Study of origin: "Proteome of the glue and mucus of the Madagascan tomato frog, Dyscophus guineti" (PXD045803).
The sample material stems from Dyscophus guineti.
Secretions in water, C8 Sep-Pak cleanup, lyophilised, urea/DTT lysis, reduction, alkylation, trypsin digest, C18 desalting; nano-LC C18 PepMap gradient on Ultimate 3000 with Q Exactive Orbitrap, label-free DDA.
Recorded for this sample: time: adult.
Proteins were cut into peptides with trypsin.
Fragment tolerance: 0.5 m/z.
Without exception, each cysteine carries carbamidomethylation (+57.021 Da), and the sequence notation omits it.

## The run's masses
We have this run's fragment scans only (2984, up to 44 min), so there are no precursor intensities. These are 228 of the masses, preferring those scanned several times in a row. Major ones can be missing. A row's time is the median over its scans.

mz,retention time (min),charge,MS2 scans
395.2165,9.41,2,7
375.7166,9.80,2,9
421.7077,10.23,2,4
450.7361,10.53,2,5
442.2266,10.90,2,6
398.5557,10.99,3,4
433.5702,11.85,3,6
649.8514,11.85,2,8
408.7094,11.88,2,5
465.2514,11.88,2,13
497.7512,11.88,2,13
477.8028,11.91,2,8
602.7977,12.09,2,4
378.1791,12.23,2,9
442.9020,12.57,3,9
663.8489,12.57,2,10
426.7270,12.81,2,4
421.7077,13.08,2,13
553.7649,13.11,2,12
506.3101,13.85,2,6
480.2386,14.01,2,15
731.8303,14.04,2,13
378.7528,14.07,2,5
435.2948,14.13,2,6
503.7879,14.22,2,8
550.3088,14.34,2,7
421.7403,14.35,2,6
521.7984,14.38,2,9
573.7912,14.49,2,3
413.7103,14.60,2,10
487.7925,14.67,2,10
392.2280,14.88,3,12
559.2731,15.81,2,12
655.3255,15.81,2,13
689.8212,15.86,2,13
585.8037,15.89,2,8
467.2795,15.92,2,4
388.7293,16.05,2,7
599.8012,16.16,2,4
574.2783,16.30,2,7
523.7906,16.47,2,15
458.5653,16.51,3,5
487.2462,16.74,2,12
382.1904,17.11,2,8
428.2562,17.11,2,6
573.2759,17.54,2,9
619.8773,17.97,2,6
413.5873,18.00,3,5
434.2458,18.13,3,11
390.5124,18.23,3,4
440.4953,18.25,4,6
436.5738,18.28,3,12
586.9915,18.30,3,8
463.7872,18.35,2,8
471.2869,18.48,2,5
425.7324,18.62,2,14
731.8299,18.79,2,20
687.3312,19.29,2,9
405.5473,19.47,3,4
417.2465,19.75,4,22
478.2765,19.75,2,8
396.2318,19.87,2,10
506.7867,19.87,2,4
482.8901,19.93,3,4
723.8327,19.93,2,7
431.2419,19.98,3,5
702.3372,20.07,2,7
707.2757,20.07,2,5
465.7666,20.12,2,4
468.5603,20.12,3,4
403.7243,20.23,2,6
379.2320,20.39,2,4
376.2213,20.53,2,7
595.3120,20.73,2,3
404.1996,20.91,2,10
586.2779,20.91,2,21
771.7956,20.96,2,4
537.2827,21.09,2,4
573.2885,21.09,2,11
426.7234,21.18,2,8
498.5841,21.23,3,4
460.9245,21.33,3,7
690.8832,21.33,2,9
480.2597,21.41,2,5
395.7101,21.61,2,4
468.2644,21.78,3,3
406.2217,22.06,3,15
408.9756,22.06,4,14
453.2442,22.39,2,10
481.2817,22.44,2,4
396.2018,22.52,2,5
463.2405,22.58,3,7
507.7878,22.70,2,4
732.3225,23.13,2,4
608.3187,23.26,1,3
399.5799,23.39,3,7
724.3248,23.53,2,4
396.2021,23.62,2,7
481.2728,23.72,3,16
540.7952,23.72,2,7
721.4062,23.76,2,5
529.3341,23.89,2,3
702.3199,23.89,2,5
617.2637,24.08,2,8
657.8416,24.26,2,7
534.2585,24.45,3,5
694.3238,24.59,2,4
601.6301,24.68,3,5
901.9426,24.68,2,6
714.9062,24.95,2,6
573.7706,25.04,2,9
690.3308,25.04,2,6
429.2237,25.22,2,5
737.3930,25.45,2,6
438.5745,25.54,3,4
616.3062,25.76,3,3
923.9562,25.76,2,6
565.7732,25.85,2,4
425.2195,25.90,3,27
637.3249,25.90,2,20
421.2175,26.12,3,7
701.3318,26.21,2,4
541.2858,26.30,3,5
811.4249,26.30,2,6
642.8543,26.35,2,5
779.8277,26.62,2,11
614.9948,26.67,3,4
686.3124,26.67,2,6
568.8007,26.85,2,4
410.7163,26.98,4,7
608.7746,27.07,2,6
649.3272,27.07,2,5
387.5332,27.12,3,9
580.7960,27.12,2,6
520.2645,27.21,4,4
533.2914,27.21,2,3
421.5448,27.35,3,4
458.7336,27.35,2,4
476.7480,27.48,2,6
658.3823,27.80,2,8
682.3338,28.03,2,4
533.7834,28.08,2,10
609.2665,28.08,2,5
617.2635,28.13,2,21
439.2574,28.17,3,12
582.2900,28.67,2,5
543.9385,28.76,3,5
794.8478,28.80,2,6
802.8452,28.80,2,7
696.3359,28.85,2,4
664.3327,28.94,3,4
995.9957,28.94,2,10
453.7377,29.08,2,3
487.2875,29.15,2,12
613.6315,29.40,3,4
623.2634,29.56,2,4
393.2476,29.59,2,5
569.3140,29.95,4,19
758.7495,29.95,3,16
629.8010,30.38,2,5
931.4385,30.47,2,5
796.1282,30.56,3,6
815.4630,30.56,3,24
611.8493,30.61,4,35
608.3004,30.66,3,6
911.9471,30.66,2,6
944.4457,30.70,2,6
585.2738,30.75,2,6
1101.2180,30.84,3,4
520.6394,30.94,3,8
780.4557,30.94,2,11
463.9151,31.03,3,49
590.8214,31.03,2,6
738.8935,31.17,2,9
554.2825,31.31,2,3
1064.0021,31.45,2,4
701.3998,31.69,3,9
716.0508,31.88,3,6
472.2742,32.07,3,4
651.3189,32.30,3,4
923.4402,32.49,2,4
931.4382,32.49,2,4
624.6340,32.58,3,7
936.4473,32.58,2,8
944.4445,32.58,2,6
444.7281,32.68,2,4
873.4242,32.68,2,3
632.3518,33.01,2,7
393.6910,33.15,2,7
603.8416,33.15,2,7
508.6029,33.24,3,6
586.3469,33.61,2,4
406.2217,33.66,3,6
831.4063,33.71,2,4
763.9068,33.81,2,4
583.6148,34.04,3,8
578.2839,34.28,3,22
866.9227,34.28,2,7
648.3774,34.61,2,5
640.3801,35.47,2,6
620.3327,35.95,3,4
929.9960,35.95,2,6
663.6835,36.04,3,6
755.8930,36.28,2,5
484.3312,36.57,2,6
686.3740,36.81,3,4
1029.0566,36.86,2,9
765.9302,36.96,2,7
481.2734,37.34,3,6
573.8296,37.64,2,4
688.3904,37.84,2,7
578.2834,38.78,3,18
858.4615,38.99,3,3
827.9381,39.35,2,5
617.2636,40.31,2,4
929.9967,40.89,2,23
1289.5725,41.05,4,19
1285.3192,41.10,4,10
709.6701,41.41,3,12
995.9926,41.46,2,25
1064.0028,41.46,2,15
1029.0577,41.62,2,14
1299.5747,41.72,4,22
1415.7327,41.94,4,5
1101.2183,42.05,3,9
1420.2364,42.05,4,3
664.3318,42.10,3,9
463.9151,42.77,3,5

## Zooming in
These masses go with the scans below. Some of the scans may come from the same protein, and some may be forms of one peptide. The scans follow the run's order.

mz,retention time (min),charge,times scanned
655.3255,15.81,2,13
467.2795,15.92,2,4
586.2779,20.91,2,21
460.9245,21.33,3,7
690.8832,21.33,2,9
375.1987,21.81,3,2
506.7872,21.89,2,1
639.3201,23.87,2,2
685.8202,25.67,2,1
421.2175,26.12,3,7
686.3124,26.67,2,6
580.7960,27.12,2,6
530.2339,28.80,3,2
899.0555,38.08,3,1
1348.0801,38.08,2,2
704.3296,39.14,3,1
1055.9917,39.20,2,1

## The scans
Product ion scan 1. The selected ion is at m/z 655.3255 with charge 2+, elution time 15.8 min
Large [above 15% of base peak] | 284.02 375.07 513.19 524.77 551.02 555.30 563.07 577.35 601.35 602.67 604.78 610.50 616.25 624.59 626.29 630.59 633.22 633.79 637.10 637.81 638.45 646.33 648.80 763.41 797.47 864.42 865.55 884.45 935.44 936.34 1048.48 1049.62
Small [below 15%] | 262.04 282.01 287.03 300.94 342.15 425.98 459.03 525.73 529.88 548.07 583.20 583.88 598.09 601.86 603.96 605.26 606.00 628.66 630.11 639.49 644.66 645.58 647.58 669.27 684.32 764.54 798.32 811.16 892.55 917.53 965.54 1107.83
Annotation: 513.19 [y_4], 626.29 [y_5], 763.41 [y_6], 864.42 [y_7], 935.44 [y_8], 1048.48 [y_9], 524.77 [y_9++], 604.78 [y_10++], 262.04 [b_2], 375.07 [b_3], 684.32 [b_6], 797.47 [b_7], 884.45 [b_8], 646.33 [p-H2O++], 764.54 [y_6 13C], 798.32 [b_7 13C], 865.55 [y_7 13C], 936.34 [y_8 13C], 1049.62 [y_9 13C]
Peptide: TCLATHLSHNR
Match confidence: 0.99
Close rivals: -
From: Galectin (A0AAU7BBU7, Dyscophus guineti)

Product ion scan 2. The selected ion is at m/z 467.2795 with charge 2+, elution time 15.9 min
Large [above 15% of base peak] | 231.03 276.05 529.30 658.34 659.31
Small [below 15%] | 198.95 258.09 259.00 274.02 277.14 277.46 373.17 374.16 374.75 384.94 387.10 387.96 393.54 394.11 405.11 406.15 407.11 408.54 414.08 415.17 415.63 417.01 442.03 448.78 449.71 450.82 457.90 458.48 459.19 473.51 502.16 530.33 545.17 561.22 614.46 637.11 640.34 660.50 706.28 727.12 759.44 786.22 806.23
Annotation: 274.02 [y_2], 373.17 [y_3], 529.30 [y_5], 658.34 [y_6], 393.54 [y_7++], 276.05 [b_2], 405.11 [b_3], 561.22 [b_5], 640.34 [y_6-H2O], 258.09 [b_2-H2O], 387.10 [b_3-H2O], 459.19 [p-NH3++], 374.16 [y_3 13C], 387.96 [b_3-H2O 13C], 659.31 [y_6 13C]
Peptide: FKEGVVVR
Match confidence: 0.99
Close rivals: -
From: Galectin (A0AAU7BBU7, Dyscophus guineti)

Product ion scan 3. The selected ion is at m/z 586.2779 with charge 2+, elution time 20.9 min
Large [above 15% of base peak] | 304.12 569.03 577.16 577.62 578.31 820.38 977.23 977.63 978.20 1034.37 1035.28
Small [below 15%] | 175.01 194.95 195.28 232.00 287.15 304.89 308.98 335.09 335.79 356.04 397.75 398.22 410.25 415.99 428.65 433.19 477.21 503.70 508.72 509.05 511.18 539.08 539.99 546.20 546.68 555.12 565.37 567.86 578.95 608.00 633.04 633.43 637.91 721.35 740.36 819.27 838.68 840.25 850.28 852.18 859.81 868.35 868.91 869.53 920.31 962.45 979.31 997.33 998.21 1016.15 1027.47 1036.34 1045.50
Annotation: 175.01 [y_1], 304.12 [y_2], 433.19 [y_3], 546.20 [y_4], 819.27 [y_6], 920.31 [y_7], 977.63 [y_8], 1034.37 [y_9], 194.95 [b_2], 539.08 [b_5], 868.35 [b_8], 997.33 [b_9], 415.99 [y_3-NH3], 335.09 [b_4-H2O], 608.00 [b_6-H2O], 721.35 [b_7-H2O], 850.28 [b_8-H2O], 840.25 [a_8], 577.62 [p-H2O++], 998.21 [b_9 13C], 1035.28 [y_9 13C]
Peptide: HGGTWSIEER
Match confidence: 0.99
Close rivals: -
From: Galectin (A0AAU7BBU7, Dyscophus guineti)

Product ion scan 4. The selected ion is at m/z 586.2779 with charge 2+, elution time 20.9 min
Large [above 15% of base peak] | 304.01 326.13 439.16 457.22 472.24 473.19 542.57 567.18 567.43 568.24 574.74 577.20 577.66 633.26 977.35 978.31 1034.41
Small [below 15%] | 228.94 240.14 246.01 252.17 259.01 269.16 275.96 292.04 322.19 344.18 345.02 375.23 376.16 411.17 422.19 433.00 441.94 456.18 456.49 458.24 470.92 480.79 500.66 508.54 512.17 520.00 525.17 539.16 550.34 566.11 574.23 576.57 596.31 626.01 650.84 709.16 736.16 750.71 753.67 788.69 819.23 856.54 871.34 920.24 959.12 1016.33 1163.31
Same precursor as scan 3 and at about the same time. Shared peaks include that scan's b_5, y_2, y_3, y_6, y_7, y_8 and y_9.
Annotation: 304.01 [y_2], 433.00 [y_3], 633.26 [y_5], 819.23 [y_6], 920.24 [y_7], 977.35 [y_8], 1034.41 [y_9], 539.16 [b_5], 577.20 [p-H2O++]
Peptide: HGGTWSIEER
Match confidence: 0.99
Close rivals: -
From: Galectin (A0AAU7BBU7, Dyscophus guineti)

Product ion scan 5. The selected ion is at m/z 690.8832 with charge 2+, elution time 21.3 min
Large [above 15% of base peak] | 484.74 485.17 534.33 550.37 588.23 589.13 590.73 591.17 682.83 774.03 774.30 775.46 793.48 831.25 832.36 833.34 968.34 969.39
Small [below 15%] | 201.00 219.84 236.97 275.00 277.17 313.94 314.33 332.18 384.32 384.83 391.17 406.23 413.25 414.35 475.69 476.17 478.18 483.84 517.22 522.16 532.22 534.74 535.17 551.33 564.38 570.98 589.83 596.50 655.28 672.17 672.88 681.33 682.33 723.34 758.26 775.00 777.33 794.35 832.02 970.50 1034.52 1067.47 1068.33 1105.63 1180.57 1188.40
Annotation: 588.23 [y_6], 774.30 [y_8], 831.25 [y_9], 968.34 [y_10], 484.74 [y_10++], 1067.47 [y_11], 534.33 [y_11++], 1180.57 [y_12], 590.73 [y_12++], 201.00 [b_2], 313.94 [b_3], 413.25 [b_4], 550.37 [b_5], 793.48 [b_8], 1034.52 [b_11], 1105.63 [b_12], 532.22 [b_5-H2O], 775.46 [b_8-H2O], 1188.40 [b_13-H2O], 522.16 [a_5], 551.33 [b_5 13C], 589.13 [y_6 13C], 794.35 [b_8 13C], 969.39 [y_10 13C]
Peptide: SIIVHGSVPSGATR
Match confidence: 0.99
Close rivals: -
From: Galectin (A0AAU7BBU7, Dyscophus guineti)

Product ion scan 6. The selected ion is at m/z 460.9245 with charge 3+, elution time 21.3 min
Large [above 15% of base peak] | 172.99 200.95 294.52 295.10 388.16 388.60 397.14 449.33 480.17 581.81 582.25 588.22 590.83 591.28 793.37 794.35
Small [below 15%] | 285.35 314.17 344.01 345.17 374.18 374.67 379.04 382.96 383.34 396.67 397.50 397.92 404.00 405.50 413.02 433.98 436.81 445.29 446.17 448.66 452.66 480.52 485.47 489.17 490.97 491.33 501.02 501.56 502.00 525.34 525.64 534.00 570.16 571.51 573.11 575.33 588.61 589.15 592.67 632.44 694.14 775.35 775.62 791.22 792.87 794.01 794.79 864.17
The same neutral mass as scan 5, in a different charge state and at about the same time. The peaks in common include that scan's b_2, b_3, b_4, b_8, y_6 and y_12++.
Annotation: 404.00 [y_4], 490.97 [y_5], 588.22 [y_6], 294.52 [y_6++], 344.01 [y_7++], 590.83 [y_12++], 200.95 [b_2], 314.17 [b_3], 413.02 [b_4], 694.14 [b_7], 793.37 [b_8], 397.14 [b_8++], 446.17 [b_9++], 489.17 [b_10++], 570.16 [y_6-H2O], 775.35 [b_8-H2O], 480.17 [b_10-H2O++], 172.99 [a_2]
Peptide: SIIVHGSVPSGATR
Match confidence: 0.99
Close rivals: -
From: Galectin (A0AAU7BBU7, Dyscophus guineti)

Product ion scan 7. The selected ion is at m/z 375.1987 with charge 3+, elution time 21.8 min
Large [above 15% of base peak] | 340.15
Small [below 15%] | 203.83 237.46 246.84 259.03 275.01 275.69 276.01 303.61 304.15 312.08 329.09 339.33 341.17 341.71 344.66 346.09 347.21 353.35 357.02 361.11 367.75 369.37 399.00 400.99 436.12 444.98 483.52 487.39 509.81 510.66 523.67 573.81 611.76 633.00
Annotation: nothing assigned
Peptide: unknown

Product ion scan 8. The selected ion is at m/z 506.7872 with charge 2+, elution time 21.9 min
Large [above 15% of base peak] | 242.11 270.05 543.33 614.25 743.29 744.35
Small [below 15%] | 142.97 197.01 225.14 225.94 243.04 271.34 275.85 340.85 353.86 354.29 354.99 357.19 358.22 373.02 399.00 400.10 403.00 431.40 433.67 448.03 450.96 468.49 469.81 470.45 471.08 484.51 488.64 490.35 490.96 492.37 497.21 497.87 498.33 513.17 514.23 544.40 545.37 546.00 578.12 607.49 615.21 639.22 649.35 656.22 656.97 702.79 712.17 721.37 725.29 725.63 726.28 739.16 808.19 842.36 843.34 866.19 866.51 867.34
Annotation: nothing assigned
Peptide: not identified

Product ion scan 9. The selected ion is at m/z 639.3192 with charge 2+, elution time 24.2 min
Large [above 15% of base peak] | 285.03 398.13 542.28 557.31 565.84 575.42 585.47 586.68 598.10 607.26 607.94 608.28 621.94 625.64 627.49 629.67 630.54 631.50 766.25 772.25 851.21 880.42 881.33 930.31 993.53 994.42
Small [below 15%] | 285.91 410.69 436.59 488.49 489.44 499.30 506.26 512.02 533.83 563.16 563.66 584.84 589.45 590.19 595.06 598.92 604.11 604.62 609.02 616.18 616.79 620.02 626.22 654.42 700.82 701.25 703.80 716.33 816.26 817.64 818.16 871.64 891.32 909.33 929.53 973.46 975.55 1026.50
Annotation: 506.26 [y_5], 766.25 [y_7], 880.42 [y_8], 993.53 [y_9], 565.84 [y_10++], 285.03 [b_2], 398.13 [b_3], 512.02 [b_4], 772.25 [b_6], 973.46 [b_8], 607.26 [b_5-H2O], 630.54 [p-H2O++], 881.33 [y_8 13C], 994.42 [y_9 13C]
Peptide: FHINLM[Oxidation]NSGTK
Match confidence: 0.99
Close rivals: -
From: Galectin (A0AAU7BBU7, Dyscophus guineti)

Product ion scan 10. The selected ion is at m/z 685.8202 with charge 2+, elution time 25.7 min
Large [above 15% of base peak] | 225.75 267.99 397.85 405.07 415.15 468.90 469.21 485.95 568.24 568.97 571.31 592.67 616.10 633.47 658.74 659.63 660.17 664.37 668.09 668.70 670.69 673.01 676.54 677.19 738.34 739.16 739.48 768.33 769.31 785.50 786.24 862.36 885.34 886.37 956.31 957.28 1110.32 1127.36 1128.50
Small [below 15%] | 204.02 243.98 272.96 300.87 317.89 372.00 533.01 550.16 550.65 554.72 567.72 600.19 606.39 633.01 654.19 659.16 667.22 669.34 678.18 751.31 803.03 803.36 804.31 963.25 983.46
Annotation: 204.02 [y_2], 317.89 [y_3], 405.07 [y_4], 568.24 [y_5], 738.34 [y_7], 885.34 [y_8], 956.31 [y_9], 1127.36 [y_11], 243.98 [b_2], 300.87 [b_3], 415.15 [b_4], 485.95 [b_5], 633.01 [b_6], 803.36 [b_8], 550.16 [y_5-H2O], 786.24 [b_8-NH3], 272.96 [a_3], 677.19 [p-H2O++], 739.16 [y_7 13C], 886.37 [y_8 13C], 1128.50 [y_11 13C]
Peptide: NEGNAFGIYSNGK
Match confidence: 0.99
Close rivals: -
From: Galectin (A0AAU7BBU7, Dyscophus guineti)

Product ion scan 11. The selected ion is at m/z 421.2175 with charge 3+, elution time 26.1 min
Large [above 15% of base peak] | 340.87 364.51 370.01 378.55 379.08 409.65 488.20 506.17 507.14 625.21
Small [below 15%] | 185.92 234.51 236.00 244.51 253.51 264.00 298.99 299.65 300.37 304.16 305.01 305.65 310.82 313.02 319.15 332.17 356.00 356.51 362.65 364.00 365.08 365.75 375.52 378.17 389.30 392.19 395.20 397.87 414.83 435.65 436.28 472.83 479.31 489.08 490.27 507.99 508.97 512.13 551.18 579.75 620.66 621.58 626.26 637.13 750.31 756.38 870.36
Relative to scan 9, this peptide measures about 15.99 Da lighter. Recurring here: scan 9's b_4 and y_5. Shifted by that mass: scan 9's b_6 to 756.38, y_7 to 750.31.
Annotation: 305.01 [y_3], 392.19 [y_4], 506.17 [y_5], 253.51 [y_5++], 637.13 [y_6], 319.15 [y_6++], 750.31 [y_7], 375.52 [y_7++], 512.13 [b_4], 625.21 [b_5], 313.02 [b_5++], 756.38 [b_6], 378.55 [b_6++], 870.36 [b_7], 435.65 [b_7++], 479.31 [b_8++], 488.20 [y_5-H2O], 244.51 [y_5-H2O++], 507.14 [y_5 13C], 626.26 [b_5 13C]
Peptide: FHINLMNSGTK
Match confidence: 0.99
Close rivals: -
From: Galectin (A0AAU7BBU7, Dyscophus guineti)

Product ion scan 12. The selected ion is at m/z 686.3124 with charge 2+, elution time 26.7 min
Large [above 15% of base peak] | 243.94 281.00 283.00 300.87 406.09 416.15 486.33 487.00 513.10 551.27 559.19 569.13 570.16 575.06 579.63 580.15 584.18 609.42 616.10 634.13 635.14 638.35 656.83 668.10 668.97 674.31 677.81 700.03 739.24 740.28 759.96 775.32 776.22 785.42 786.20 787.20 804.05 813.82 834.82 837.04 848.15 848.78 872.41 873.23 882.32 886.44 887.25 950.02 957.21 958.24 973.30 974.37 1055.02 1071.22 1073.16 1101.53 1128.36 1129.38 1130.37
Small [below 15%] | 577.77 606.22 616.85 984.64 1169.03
Annotation: 406.09 [y_4], 569.13 [y_5], 739.24 [y_7], 886.44 [y_8], 957.21 [y_9], 1128.36 [y_11], 243.94 [b_2], 300.87 [b_3], 283.00 [b_3-H2O], 616.10 [b_6-NH3], 570.16 [y_5 13C], 740.28 [y_7 13C], 958.24 [y_9 13C]
Peptide: NEGNAFGIYSN[Deamidated]GK
Match confidence: 0.90
Close rivals: -
From: Galectin (A0AAU7BBU7, Dyscophus guineti)

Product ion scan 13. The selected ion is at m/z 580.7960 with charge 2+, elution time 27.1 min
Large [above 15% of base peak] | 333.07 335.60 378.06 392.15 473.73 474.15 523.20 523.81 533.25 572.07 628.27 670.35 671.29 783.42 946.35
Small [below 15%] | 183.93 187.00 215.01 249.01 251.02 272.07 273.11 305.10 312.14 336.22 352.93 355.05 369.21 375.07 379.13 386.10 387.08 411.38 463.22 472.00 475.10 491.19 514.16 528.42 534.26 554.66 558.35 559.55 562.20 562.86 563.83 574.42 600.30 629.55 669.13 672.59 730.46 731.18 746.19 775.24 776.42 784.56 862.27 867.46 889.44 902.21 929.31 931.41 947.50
Annotation: 272.07 [y_2], 386.10 [y_3], 533.25 [y_4], 670.35 [y_5], 335.60 [y_5++], 783.42 [y_6], 392.15 [y_6++], 946.35 [y_7], 473.73 [y_7++], 523.20 [y_8++], 215.01 [b_2], 378.06 [b_3], 491.19 [b_4], 628.27 [b_5], 775.24 [b_6], 889.44 [b_7], 369.21 [y_3-NH3], 187.00 [a_2], 463.22 [a_4], 600.30 [a_5], 572.07 [p-H2O++], 534.26 [y_4 13C], 671.29 [y_5 13C], 784.56 [y_6 13C]
Peptide: DVYLHFNPR
Match confidence: 0.99
Close rivals: -
From: Galectin (A0AAU7BBU7, Dyscophus guineti)

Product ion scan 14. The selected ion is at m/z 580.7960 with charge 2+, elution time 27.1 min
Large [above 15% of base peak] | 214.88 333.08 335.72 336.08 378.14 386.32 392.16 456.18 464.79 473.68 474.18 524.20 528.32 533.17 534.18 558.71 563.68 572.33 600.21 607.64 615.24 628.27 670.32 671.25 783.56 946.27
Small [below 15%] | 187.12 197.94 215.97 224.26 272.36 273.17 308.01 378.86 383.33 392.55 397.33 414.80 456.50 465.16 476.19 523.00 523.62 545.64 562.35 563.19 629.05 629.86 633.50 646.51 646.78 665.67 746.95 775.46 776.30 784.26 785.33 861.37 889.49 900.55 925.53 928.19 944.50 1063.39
The same precursor as scan 13 and at about the same time. Recurring here: scan 13's y_3, y_4, y_5, y_5++, y_6, y_6++, y_7 and y_7++.
Annotation: 272.36 [y_2], 386.32 [y_3], 533.17 [y_4], 670.32 [y_5], 336.08 [y_5++], 783.56 [y_6], 392.16 [y_6++], 946.27 [y_7], 473.68 [y_7++], 214.88 [b_2], 378.14 [b_3], 628.27 [b_5], 775.46 [b_6], 889.49 [b_7], 187.12 [a_2], 671.25 [y_5 13C]
Peptide: DVYLHFNPR
Match confidence: 0.99
Close rivals: -
From: Galectin (A0AAU7BBU7, Dyscophus guineti)

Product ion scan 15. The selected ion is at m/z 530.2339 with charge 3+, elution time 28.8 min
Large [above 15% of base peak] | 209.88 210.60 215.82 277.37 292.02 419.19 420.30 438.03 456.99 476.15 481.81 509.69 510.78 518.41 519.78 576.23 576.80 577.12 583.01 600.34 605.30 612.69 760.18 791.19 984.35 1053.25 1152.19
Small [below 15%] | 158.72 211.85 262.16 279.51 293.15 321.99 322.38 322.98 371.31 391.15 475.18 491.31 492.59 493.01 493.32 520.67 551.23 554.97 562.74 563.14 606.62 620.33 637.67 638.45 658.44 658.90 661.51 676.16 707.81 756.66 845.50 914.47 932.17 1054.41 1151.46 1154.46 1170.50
Annotation: 322.38 [y_2], 419.19 [y_3], 518.41 [y_4], 605.30 [y_5], 676.16 [y_6], 791.19 [y_7], 476.15 [y_8++], 519.78 [y_9++], 292.02 [b_3], 551.23 [b_5], 456.99 [b_8++], 984.35 [b_9], 493.01 [b_9++], 1170.50 [b_11], 707.81 [b_13++], 658.44 [y_6-H2O], 420.30 [y_3 13C]
Peptide: AGYQMSCDASVPFR
Match confidence: 0.99
Close rivals: -
From: Galectin (A0AAU7BBU7, Dyscophus guineti)

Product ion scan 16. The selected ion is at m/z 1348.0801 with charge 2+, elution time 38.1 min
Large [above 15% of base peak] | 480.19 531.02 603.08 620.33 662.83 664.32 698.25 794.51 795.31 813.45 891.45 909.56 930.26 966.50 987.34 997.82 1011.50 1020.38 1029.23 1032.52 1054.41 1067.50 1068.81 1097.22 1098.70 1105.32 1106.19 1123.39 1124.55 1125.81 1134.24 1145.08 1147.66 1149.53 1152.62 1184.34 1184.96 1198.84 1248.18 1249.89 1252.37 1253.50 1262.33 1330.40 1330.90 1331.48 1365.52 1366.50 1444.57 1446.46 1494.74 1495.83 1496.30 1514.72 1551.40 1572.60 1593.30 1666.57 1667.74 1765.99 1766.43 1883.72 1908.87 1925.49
Annotation: 930.26 [y_7], 1029.23 [y_8], 1330.40 [y_11], 1572.60 [y_13], 1123.39 [b_10], 1252.37 [b_11], 1365.52 [b_12], 1494.74 [b_13], 1551.40 [b_14], 1666.57 [b_15], 1105.32 [b_10-H2O], 1106.19 [b_10-H2O 13C], 1253.50 [b_11 13C], 1366.50 [b_12 13C], 1495.83 [b_13 13C], 1667.74 [b_15 13C]
Peptide: HNQDDAIDTLEIEGDVCLSCVEY
Match confidence: 0.99
Close rivals: -
From: Galectin (A0AAU7BBU7, Dyscophus guineti)

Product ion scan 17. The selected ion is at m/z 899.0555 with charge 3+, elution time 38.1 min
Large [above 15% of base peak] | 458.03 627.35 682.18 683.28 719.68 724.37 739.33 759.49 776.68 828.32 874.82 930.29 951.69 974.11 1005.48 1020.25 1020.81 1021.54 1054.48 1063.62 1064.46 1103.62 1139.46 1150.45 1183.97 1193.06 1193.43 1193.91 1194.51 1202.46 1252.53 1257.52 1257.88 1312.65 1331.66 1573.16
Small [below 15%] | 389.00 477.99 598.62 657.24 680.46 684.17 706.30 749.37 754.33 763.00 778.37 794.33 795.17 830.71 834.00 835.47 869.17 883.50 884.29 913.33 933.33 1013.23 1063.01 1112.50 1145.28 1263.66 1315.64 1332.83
Annotation: 657.24 [y_5], 930.29 [y_7], 794.33 [b_7], 1252.53 [b_11], 683.28 [b_12++], 776.68 [b_14++], 834.00 [b_15++], 883.50 [b_16++], 1020.25 [b_18++], 1063.62 [b_19++], 1193.43 [b_21++], 1257.88 [b_22++], 1054.48 [b_19-H2O++], 1183.97 [b_21-H2O++]
Peptide: HNQDDAIDTLEIEGDVCLSCVEY
Match confidence: 0.90
Close rivals: -
From: Galectin (A0AAU7BBU7, Dyscophus guineti)

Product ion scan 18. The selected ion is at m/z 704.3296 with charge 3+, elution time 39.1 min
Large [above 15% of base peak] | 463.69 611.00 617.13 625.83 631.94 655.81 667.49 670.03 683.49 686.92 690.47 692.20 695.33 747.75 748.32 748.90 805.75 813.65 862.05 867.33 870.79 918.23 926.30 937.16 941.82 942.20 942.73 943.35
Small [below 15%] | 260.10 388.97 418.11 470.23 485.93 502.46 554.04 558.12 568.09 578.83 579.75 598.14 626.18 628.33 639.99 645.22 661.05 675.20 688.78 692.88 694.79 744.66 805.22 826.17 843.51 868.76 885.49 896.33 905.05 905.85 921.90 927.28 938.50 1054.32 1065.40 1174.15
Annotation: 260.10 [y_2], 502.46 [y_4], 1065.40 [y_8], 625.83 [y_11++], 748.32 [y_13++], 813.65 [y_14++], 941.82 [y_16++], 617.13 [b_5], 862.05 [b_15++], 926.30 [b_16++], 690.47 [y_12-H2O++]
Peptide: DLPCMPFGAGQCFQLEIK
Match confidence: 0.99
Close rivals: -
From: Galectin (A0AAU7BBU7, Dyscophus guineti)

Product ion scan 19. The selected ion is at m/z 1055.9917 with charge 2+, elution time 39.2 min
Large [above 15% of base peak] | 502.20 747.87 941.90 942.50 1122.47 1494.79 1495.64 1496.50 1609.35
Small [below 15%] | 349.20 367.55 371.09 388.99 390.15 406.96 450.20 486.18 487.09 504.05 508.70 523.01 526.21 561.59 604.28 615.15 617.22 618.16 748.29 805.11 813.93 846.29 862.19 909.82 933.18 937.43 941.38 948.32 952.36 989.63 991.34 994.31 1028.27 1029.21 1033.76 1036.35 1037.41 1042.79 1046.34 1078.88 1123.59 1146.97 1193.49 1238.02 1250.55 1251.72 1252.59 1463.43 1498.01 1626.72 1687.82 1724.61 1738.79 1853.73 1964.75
Same neutral mass as scan 18, in a different charge state and at about the same time. The peaks in common include that scan's b_5, y_4, y_13++ and y_16++.
Annotation: 388.99 [y_3], 502.20 [y_4], 937.43 [y_7], 1122.47 [y_9], 1193.49 [y_10], 1250.55 [y_11], 1494.79 [y_13], 747.87 [y_13++], 941.90 [y_16++], 486.18 [b_4], 617.22 [b_5], 1046.34 [b_10], 1609.35 [b_14], 1964.75 [b_17], 371.09 [y_3-H2O], 933.18 [y_16-H2O++], 1028.27 [b_10-H2O], 1463.43 [b_13-H2O], 989.63 [y_17-H2O++ or b_9], 1029.21 [b_10-H2O 13C], 1123.59 [y_9 13C], 1495.64 [y_13 13C]
Peptide: DLPCMPFGAGQCFQLEIK
Match confidence: 0.99
Close rivals: -
From: Galectin (A0AAU7BBU7, Dyscophus guineti)

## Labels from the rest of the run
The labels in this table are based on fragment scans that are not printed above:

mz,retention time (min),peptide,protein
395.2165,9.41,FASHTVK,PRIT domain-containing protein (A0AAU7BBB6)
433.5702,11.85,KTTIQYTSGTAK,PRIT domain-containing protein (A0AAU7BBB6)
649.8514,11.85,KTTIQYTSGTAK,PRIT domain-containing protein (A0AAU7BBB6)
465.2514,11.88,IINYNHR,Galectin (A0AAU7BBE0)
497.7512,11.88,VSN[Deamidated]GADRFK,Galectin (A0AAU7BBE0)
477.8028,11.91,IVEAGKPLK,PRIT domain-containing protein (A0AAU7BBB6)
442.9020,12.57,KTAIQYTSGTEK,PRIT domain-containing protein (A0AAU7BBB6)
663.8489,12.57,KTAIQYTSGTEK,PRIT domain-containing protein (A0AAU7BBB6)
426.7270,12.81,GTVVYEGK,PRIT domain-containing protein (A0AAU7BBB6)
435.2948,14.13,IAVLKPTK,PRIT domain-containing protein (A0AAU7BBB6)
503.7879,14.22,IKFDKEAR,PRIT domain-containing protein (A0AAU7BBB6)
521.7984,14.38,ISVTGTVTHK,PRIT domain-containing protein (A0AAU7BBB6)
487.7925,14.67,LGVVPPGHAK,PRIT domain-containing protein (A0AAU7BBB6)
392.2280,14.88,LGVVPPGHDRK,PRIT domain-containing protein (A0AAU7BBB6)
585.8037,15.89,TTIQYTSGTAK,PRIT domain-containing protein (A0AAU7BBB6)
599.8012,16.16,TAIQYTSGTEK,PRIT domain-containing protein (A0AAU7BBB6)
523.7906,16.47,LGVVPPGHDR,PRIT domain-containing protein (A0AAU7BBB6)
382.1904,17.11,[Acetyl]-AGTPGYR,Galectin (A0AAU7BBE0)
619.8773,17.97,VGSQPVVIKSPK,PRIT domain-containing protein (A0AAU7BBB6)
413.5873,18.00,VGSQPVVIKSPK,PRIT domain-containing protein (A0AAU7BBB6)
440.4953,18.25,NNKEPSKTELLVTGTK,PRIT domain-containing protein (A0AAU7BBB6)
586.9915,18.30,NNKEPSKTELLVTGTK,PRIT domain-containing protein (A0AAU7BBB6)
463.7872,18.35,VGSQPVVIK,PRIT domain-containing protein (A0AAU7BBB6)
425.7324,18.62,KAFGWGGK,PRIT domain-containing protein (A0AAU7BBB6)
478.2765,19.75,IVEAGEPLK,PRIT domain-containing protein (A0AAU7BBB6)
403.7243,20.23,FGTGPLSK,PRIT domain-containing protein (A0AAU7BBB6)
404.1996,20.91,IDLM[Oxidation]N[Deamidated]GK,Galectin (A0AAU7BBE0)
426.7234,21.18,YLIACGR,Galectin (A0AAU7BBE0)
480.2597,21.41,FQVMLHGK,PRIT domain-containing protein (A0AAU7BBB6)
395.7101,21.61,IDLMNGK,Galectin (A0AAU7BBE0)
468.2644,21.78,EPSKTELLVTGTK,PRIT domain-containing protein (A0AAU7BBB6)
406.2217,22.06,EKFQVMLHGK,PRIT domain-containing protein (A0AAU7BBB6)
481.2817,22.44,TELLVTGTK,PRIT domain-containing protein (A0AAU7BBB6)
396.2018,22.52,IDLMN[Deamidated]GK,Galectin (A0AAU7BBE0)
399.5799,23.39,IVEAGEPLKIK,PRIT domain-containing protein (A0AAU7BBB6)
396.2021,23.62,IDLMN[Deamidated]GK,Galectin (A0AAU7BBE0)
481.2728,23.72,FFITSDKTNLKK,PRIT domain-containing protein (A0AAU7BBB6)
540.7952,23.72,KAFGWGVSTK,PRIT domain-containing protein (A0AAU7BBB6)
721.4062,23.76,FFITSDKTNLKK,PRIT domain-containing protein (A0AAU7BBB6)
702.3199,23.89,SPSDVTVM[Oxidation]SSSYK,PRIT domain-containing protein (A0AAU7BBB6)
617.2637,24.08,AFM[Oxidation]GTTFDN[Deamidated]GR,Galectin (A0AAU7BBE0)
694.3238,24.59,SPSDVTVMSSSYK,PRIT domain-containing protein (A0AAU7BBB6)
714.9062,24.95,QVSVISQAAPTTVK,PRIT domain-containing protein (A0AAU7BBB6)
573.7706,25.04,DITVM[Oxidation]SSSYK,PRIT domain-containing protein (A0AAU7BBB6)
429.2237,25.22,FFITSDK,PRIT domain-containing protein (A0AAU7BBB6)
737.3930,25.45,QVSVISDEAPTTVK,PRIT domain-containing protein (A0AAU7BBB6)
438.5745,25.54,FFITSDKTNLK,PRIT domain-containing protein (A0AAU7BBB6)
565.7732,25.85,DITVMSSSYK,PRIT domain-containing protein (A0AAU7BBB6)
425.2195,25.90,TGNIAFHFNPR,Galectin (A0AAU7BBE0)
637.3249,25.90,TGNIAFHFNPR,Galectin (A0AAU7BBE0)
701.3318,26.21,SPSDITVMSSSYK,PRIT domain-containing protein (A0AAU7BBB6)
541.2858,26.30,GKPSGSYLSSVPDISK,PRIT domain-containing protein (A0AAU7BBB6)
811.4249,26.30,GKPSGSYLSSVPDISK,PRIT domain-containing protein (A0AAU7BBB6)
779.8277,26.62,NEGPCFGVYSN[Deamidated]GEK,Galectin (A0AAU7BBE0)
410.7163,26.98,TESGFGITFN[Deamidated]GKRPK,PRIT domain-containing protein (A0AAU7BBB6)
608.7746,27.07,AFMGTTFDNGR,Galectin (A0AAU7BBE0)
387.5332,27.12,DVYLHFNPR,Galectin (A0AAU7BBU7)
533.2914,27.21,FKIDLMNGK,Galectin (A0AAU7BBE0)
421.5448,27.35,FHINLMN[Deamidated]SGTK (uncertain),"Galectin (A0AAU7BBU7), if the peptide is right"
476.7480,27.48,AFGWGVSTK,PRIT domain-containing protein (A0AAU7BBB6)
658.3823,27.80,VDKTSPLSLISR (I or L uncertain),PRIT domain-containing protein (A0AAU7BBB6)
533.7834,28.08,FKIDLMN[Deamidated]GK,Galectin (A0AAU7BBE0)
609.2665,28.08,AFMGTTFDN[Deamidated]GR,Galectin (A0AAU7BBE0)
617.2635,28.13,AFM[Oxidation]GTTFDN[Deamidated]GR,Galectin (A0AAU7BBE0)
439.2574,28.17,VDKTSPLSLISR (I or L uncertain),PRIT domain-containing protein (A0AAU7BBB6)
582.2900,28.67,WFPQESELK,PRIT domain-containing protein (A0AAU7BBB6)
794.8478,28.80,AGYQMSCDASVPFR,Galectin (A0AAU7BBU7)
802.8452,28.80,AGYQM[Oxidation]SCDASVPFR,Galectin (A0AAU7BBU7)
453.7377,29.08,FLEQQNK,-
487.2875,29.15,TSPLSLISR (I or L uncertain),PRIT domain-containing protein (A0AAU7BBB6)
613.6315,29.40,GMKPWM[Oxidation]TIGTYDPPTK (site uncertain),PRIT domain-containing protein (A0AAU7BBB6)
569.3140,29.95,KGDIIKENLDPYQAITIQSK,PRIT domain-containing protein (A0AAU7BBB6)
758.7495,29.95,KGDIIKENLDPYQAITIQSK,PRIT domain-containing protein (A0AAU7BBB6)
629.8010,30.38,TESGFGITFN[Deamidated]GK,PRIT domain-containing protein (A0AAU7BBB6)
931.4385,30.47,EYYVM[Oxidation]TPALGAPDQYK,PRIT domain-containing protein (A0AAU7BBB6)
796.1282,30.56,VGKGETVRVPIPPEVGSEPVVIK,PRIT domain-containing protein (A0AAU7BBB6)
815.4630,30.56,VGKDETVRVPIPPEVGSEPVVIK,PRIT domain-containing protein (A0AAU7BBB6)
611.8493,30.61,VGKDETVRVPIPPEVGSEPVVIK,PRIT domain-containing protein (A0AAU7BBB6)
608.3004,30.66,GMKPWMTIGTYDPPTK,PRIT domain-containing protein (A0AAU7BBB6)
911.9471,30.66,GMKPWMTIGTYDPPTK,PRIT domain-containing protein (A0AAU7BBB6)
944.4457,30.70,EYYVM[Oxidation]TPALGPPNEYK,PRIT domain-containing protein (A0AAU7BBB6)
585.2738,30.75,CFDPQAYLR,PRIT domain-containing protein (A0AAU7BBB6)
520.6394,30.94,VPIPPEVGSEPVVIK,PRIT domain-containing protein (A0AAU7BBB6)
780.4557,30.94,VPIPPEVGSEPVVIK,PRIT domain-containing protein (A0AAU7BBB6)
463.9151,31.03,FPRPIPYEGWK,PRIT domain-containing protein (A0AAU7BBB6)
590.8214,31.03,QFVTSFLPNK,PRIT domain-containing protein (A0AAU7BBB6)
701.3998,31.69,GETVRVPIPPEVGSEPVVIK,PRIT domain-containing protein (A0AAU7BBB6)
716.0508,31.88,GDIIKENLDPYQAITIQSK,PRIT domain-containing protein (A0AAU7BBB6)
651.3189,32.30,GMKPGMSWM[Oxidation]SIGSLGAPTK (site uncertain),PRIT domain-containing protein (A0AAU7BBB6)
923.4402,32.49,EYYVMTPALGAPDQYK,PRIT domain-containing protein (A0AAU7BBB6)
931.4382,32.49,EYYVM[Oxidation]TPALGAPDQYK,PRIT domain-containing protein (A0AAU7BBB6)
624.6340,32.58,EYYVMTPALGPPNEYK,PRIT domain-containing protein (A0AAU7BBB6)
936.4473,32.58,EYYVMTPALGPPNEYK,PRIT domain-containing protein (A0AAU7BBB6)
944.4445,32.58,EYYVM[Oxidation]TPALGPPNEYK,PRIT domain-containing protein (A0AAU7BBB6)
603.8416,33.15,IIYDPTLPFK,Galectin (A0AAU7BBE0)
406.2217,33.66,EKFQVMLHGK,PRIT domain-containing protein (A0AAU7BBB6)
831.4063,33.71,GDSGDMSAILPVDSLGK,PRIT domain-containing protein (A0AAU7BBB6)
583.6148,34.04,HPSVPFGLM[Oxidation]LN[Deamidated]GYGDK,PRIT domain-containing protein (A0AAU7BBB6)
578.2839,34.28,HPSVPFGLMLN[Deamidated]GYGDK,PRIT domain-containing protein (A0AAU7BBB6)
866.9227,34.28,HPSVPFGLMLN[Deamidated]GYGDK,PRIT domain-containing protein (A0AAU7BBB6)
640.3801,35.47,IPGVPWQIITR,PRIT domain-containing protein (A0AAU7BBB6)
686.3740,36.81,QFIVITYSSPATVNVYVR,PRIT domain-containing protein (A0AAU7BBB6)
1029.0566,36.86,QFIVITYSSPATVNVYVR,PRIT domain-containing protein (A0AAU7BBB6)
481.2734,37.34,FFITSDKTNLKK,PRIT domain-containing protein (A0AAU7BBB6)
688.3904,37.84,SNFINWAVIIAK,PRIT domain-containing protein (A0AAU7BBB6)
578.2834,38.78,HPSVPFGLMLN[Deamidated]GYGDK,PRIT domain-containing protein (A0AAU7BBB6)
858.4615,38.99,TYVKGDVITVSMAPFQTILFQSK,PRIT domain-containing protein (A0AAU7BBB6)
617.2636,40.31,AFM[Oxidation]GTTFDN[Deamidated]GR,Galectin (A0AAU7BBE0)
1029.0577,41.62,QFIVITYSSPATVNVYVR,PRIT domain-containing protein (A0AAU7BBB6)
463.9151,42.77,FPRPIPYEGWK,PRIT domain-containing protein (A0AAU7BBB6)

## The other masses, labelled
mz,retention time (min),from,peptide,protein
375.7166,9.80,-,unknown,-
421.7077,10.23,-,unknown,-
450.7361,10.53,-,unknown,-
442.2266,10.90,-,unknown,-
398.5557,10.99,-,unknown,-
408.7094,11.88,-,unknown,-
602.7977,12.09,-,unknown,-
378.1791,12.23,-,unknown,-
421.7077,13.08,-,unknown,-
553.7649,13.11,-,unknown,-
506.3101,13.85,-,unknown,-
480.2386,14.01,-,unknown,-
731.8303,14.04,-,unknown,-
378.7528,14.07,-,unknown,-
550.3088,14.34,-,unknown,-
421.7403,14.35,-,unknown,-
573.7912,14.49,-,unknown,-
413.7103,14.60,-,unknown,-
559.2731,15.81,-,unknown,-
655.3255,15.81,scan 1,TCLATHLSHNR,Galectin (A0AAU7BBU7)
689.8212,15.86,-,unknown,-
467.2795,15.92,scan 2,FKEGVVVR,Galectin (A0AAU7BBU7)
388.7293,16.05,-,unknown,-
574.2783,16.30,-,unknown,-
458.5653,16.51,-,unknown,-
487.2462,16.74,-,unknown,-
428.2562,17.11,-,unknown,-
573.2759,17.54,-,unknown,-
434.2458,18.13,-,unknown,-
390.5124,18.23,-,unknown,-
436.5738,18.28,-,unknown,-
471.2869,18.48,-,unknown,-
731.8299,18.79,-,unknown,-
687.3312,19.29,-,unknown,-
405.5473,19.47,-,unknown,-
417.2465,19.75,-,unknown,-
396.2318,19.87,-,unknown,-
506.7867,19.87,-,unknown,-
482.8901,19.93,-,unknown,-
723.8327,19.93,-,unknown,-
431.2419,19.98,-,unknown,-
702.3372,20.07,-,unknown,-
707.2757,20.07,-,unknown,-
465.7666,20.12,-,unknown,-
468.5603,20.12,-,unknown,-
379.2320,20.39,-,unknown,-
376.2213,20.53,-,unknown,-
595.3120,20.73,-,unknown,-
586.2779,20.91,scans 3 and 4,HGGTWSIEER,Galectin (A0AAU7BBU7)
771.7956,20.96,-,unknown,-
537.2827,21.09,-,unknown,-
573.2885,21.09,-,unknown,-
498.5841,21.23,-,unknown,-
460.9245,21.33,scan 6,SIIVHGSVPSGATR,Galectin (A0AAU7BBU7)
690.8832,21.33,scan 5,SIIVHGSVPSGATR,Galectin (A0AAU7BBU7)
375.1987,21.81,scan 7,unknown,-
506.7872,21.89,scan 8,unknown,-
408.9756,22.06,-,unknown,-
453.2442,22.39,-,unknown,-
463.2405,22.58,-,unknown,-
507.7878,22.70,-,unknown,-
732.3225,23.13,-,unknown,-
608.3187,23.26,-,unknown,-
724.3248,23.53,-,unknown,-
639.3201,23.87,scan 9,FHINLM[Oxidation]NSGTK,Galectin (A0AAU7BBU7)
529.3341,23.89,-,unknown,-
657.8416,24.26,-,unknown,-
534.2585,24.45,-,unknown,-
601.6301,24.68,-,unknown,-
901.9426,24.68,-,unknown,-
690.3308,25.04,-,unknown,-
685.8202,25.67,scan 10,NEGNAFGIYSNGK,Galectin (A0AAU7BBU7)
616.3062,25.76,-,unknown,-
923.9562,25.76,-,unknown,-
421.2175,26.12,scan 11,FHINLMNSGTK,Galectin (A0AAU7BBU7)
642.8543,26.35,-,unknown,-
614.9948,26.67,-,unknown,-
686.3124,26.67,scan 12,NEGNAFGIYSN[Deamidated]GK,Galectin (A0AAU7BBU7)
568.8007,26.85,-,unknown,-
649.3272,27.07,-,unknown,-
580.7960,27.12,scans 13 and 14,DVYLHFNPR,Galectin (A0AAU7BBU7)
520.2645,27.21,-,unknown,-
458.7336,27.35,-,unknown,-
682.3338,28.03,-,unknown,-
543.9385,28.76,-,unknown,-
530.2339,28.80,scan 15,AGYQMSCDASVPFR,Galectin (A0AAU7BBU7)
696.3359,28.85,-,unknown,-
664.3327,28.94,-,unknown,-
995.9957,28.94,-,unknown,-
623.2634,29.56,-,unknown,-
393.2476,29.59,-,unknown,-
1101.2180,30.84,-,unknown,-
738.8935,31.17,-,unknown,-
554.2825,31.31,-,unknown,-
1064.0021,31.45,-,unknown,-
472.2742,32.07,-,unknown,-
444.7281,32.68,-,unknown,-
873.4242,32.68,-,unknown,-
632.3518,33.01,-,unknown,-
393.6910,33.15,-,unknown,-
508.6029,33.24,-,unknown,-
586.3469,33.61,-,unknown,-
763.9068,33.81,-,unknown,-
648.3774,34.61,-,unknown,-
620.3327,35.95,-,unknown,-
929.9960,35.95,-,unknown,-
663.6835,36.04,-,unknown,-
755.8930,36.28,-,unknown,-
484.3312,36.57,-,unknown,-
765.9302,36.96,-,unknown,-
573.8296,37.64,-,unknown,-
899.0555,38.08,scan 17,HNQDDAIDTLEIEGDVCLSCVEY,Galectin (A0AAU7BBU7)
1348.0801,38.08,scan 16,HNQDDAIDTLEIEGDVCLSCVEY,Galectin (A0AAU7BBU7)
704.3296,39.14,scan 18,DLPCMPFGAGQCFQLEIK,Galectin (A0AAU7BBU7)
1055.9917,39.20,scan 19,DLPCMPFGAGQCFQLEIK,Galectin (A0AAU7BBU7)
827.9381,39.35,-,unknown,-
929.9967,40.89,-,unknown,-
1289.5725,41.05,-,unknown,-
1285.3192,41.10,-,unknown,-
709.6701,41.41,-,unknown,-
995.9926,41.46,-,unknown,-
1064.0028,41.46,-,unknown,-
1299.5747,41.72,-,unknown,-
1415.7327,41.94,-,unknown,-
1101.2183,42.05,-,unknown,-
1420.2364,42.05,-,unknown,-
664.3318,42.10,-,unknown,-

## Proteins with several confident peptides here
- Scans 1, 2, 3, 4, 5, 6, 9, 10, 11, 12, 13, 14, 15, 16, 17, 18 and 19: 10 peptides of Galectin (A0AAU7BBU7, Dyscophus guineti). These scans cover residues 5-71, 75-115 and 123-145 of its 145 residues.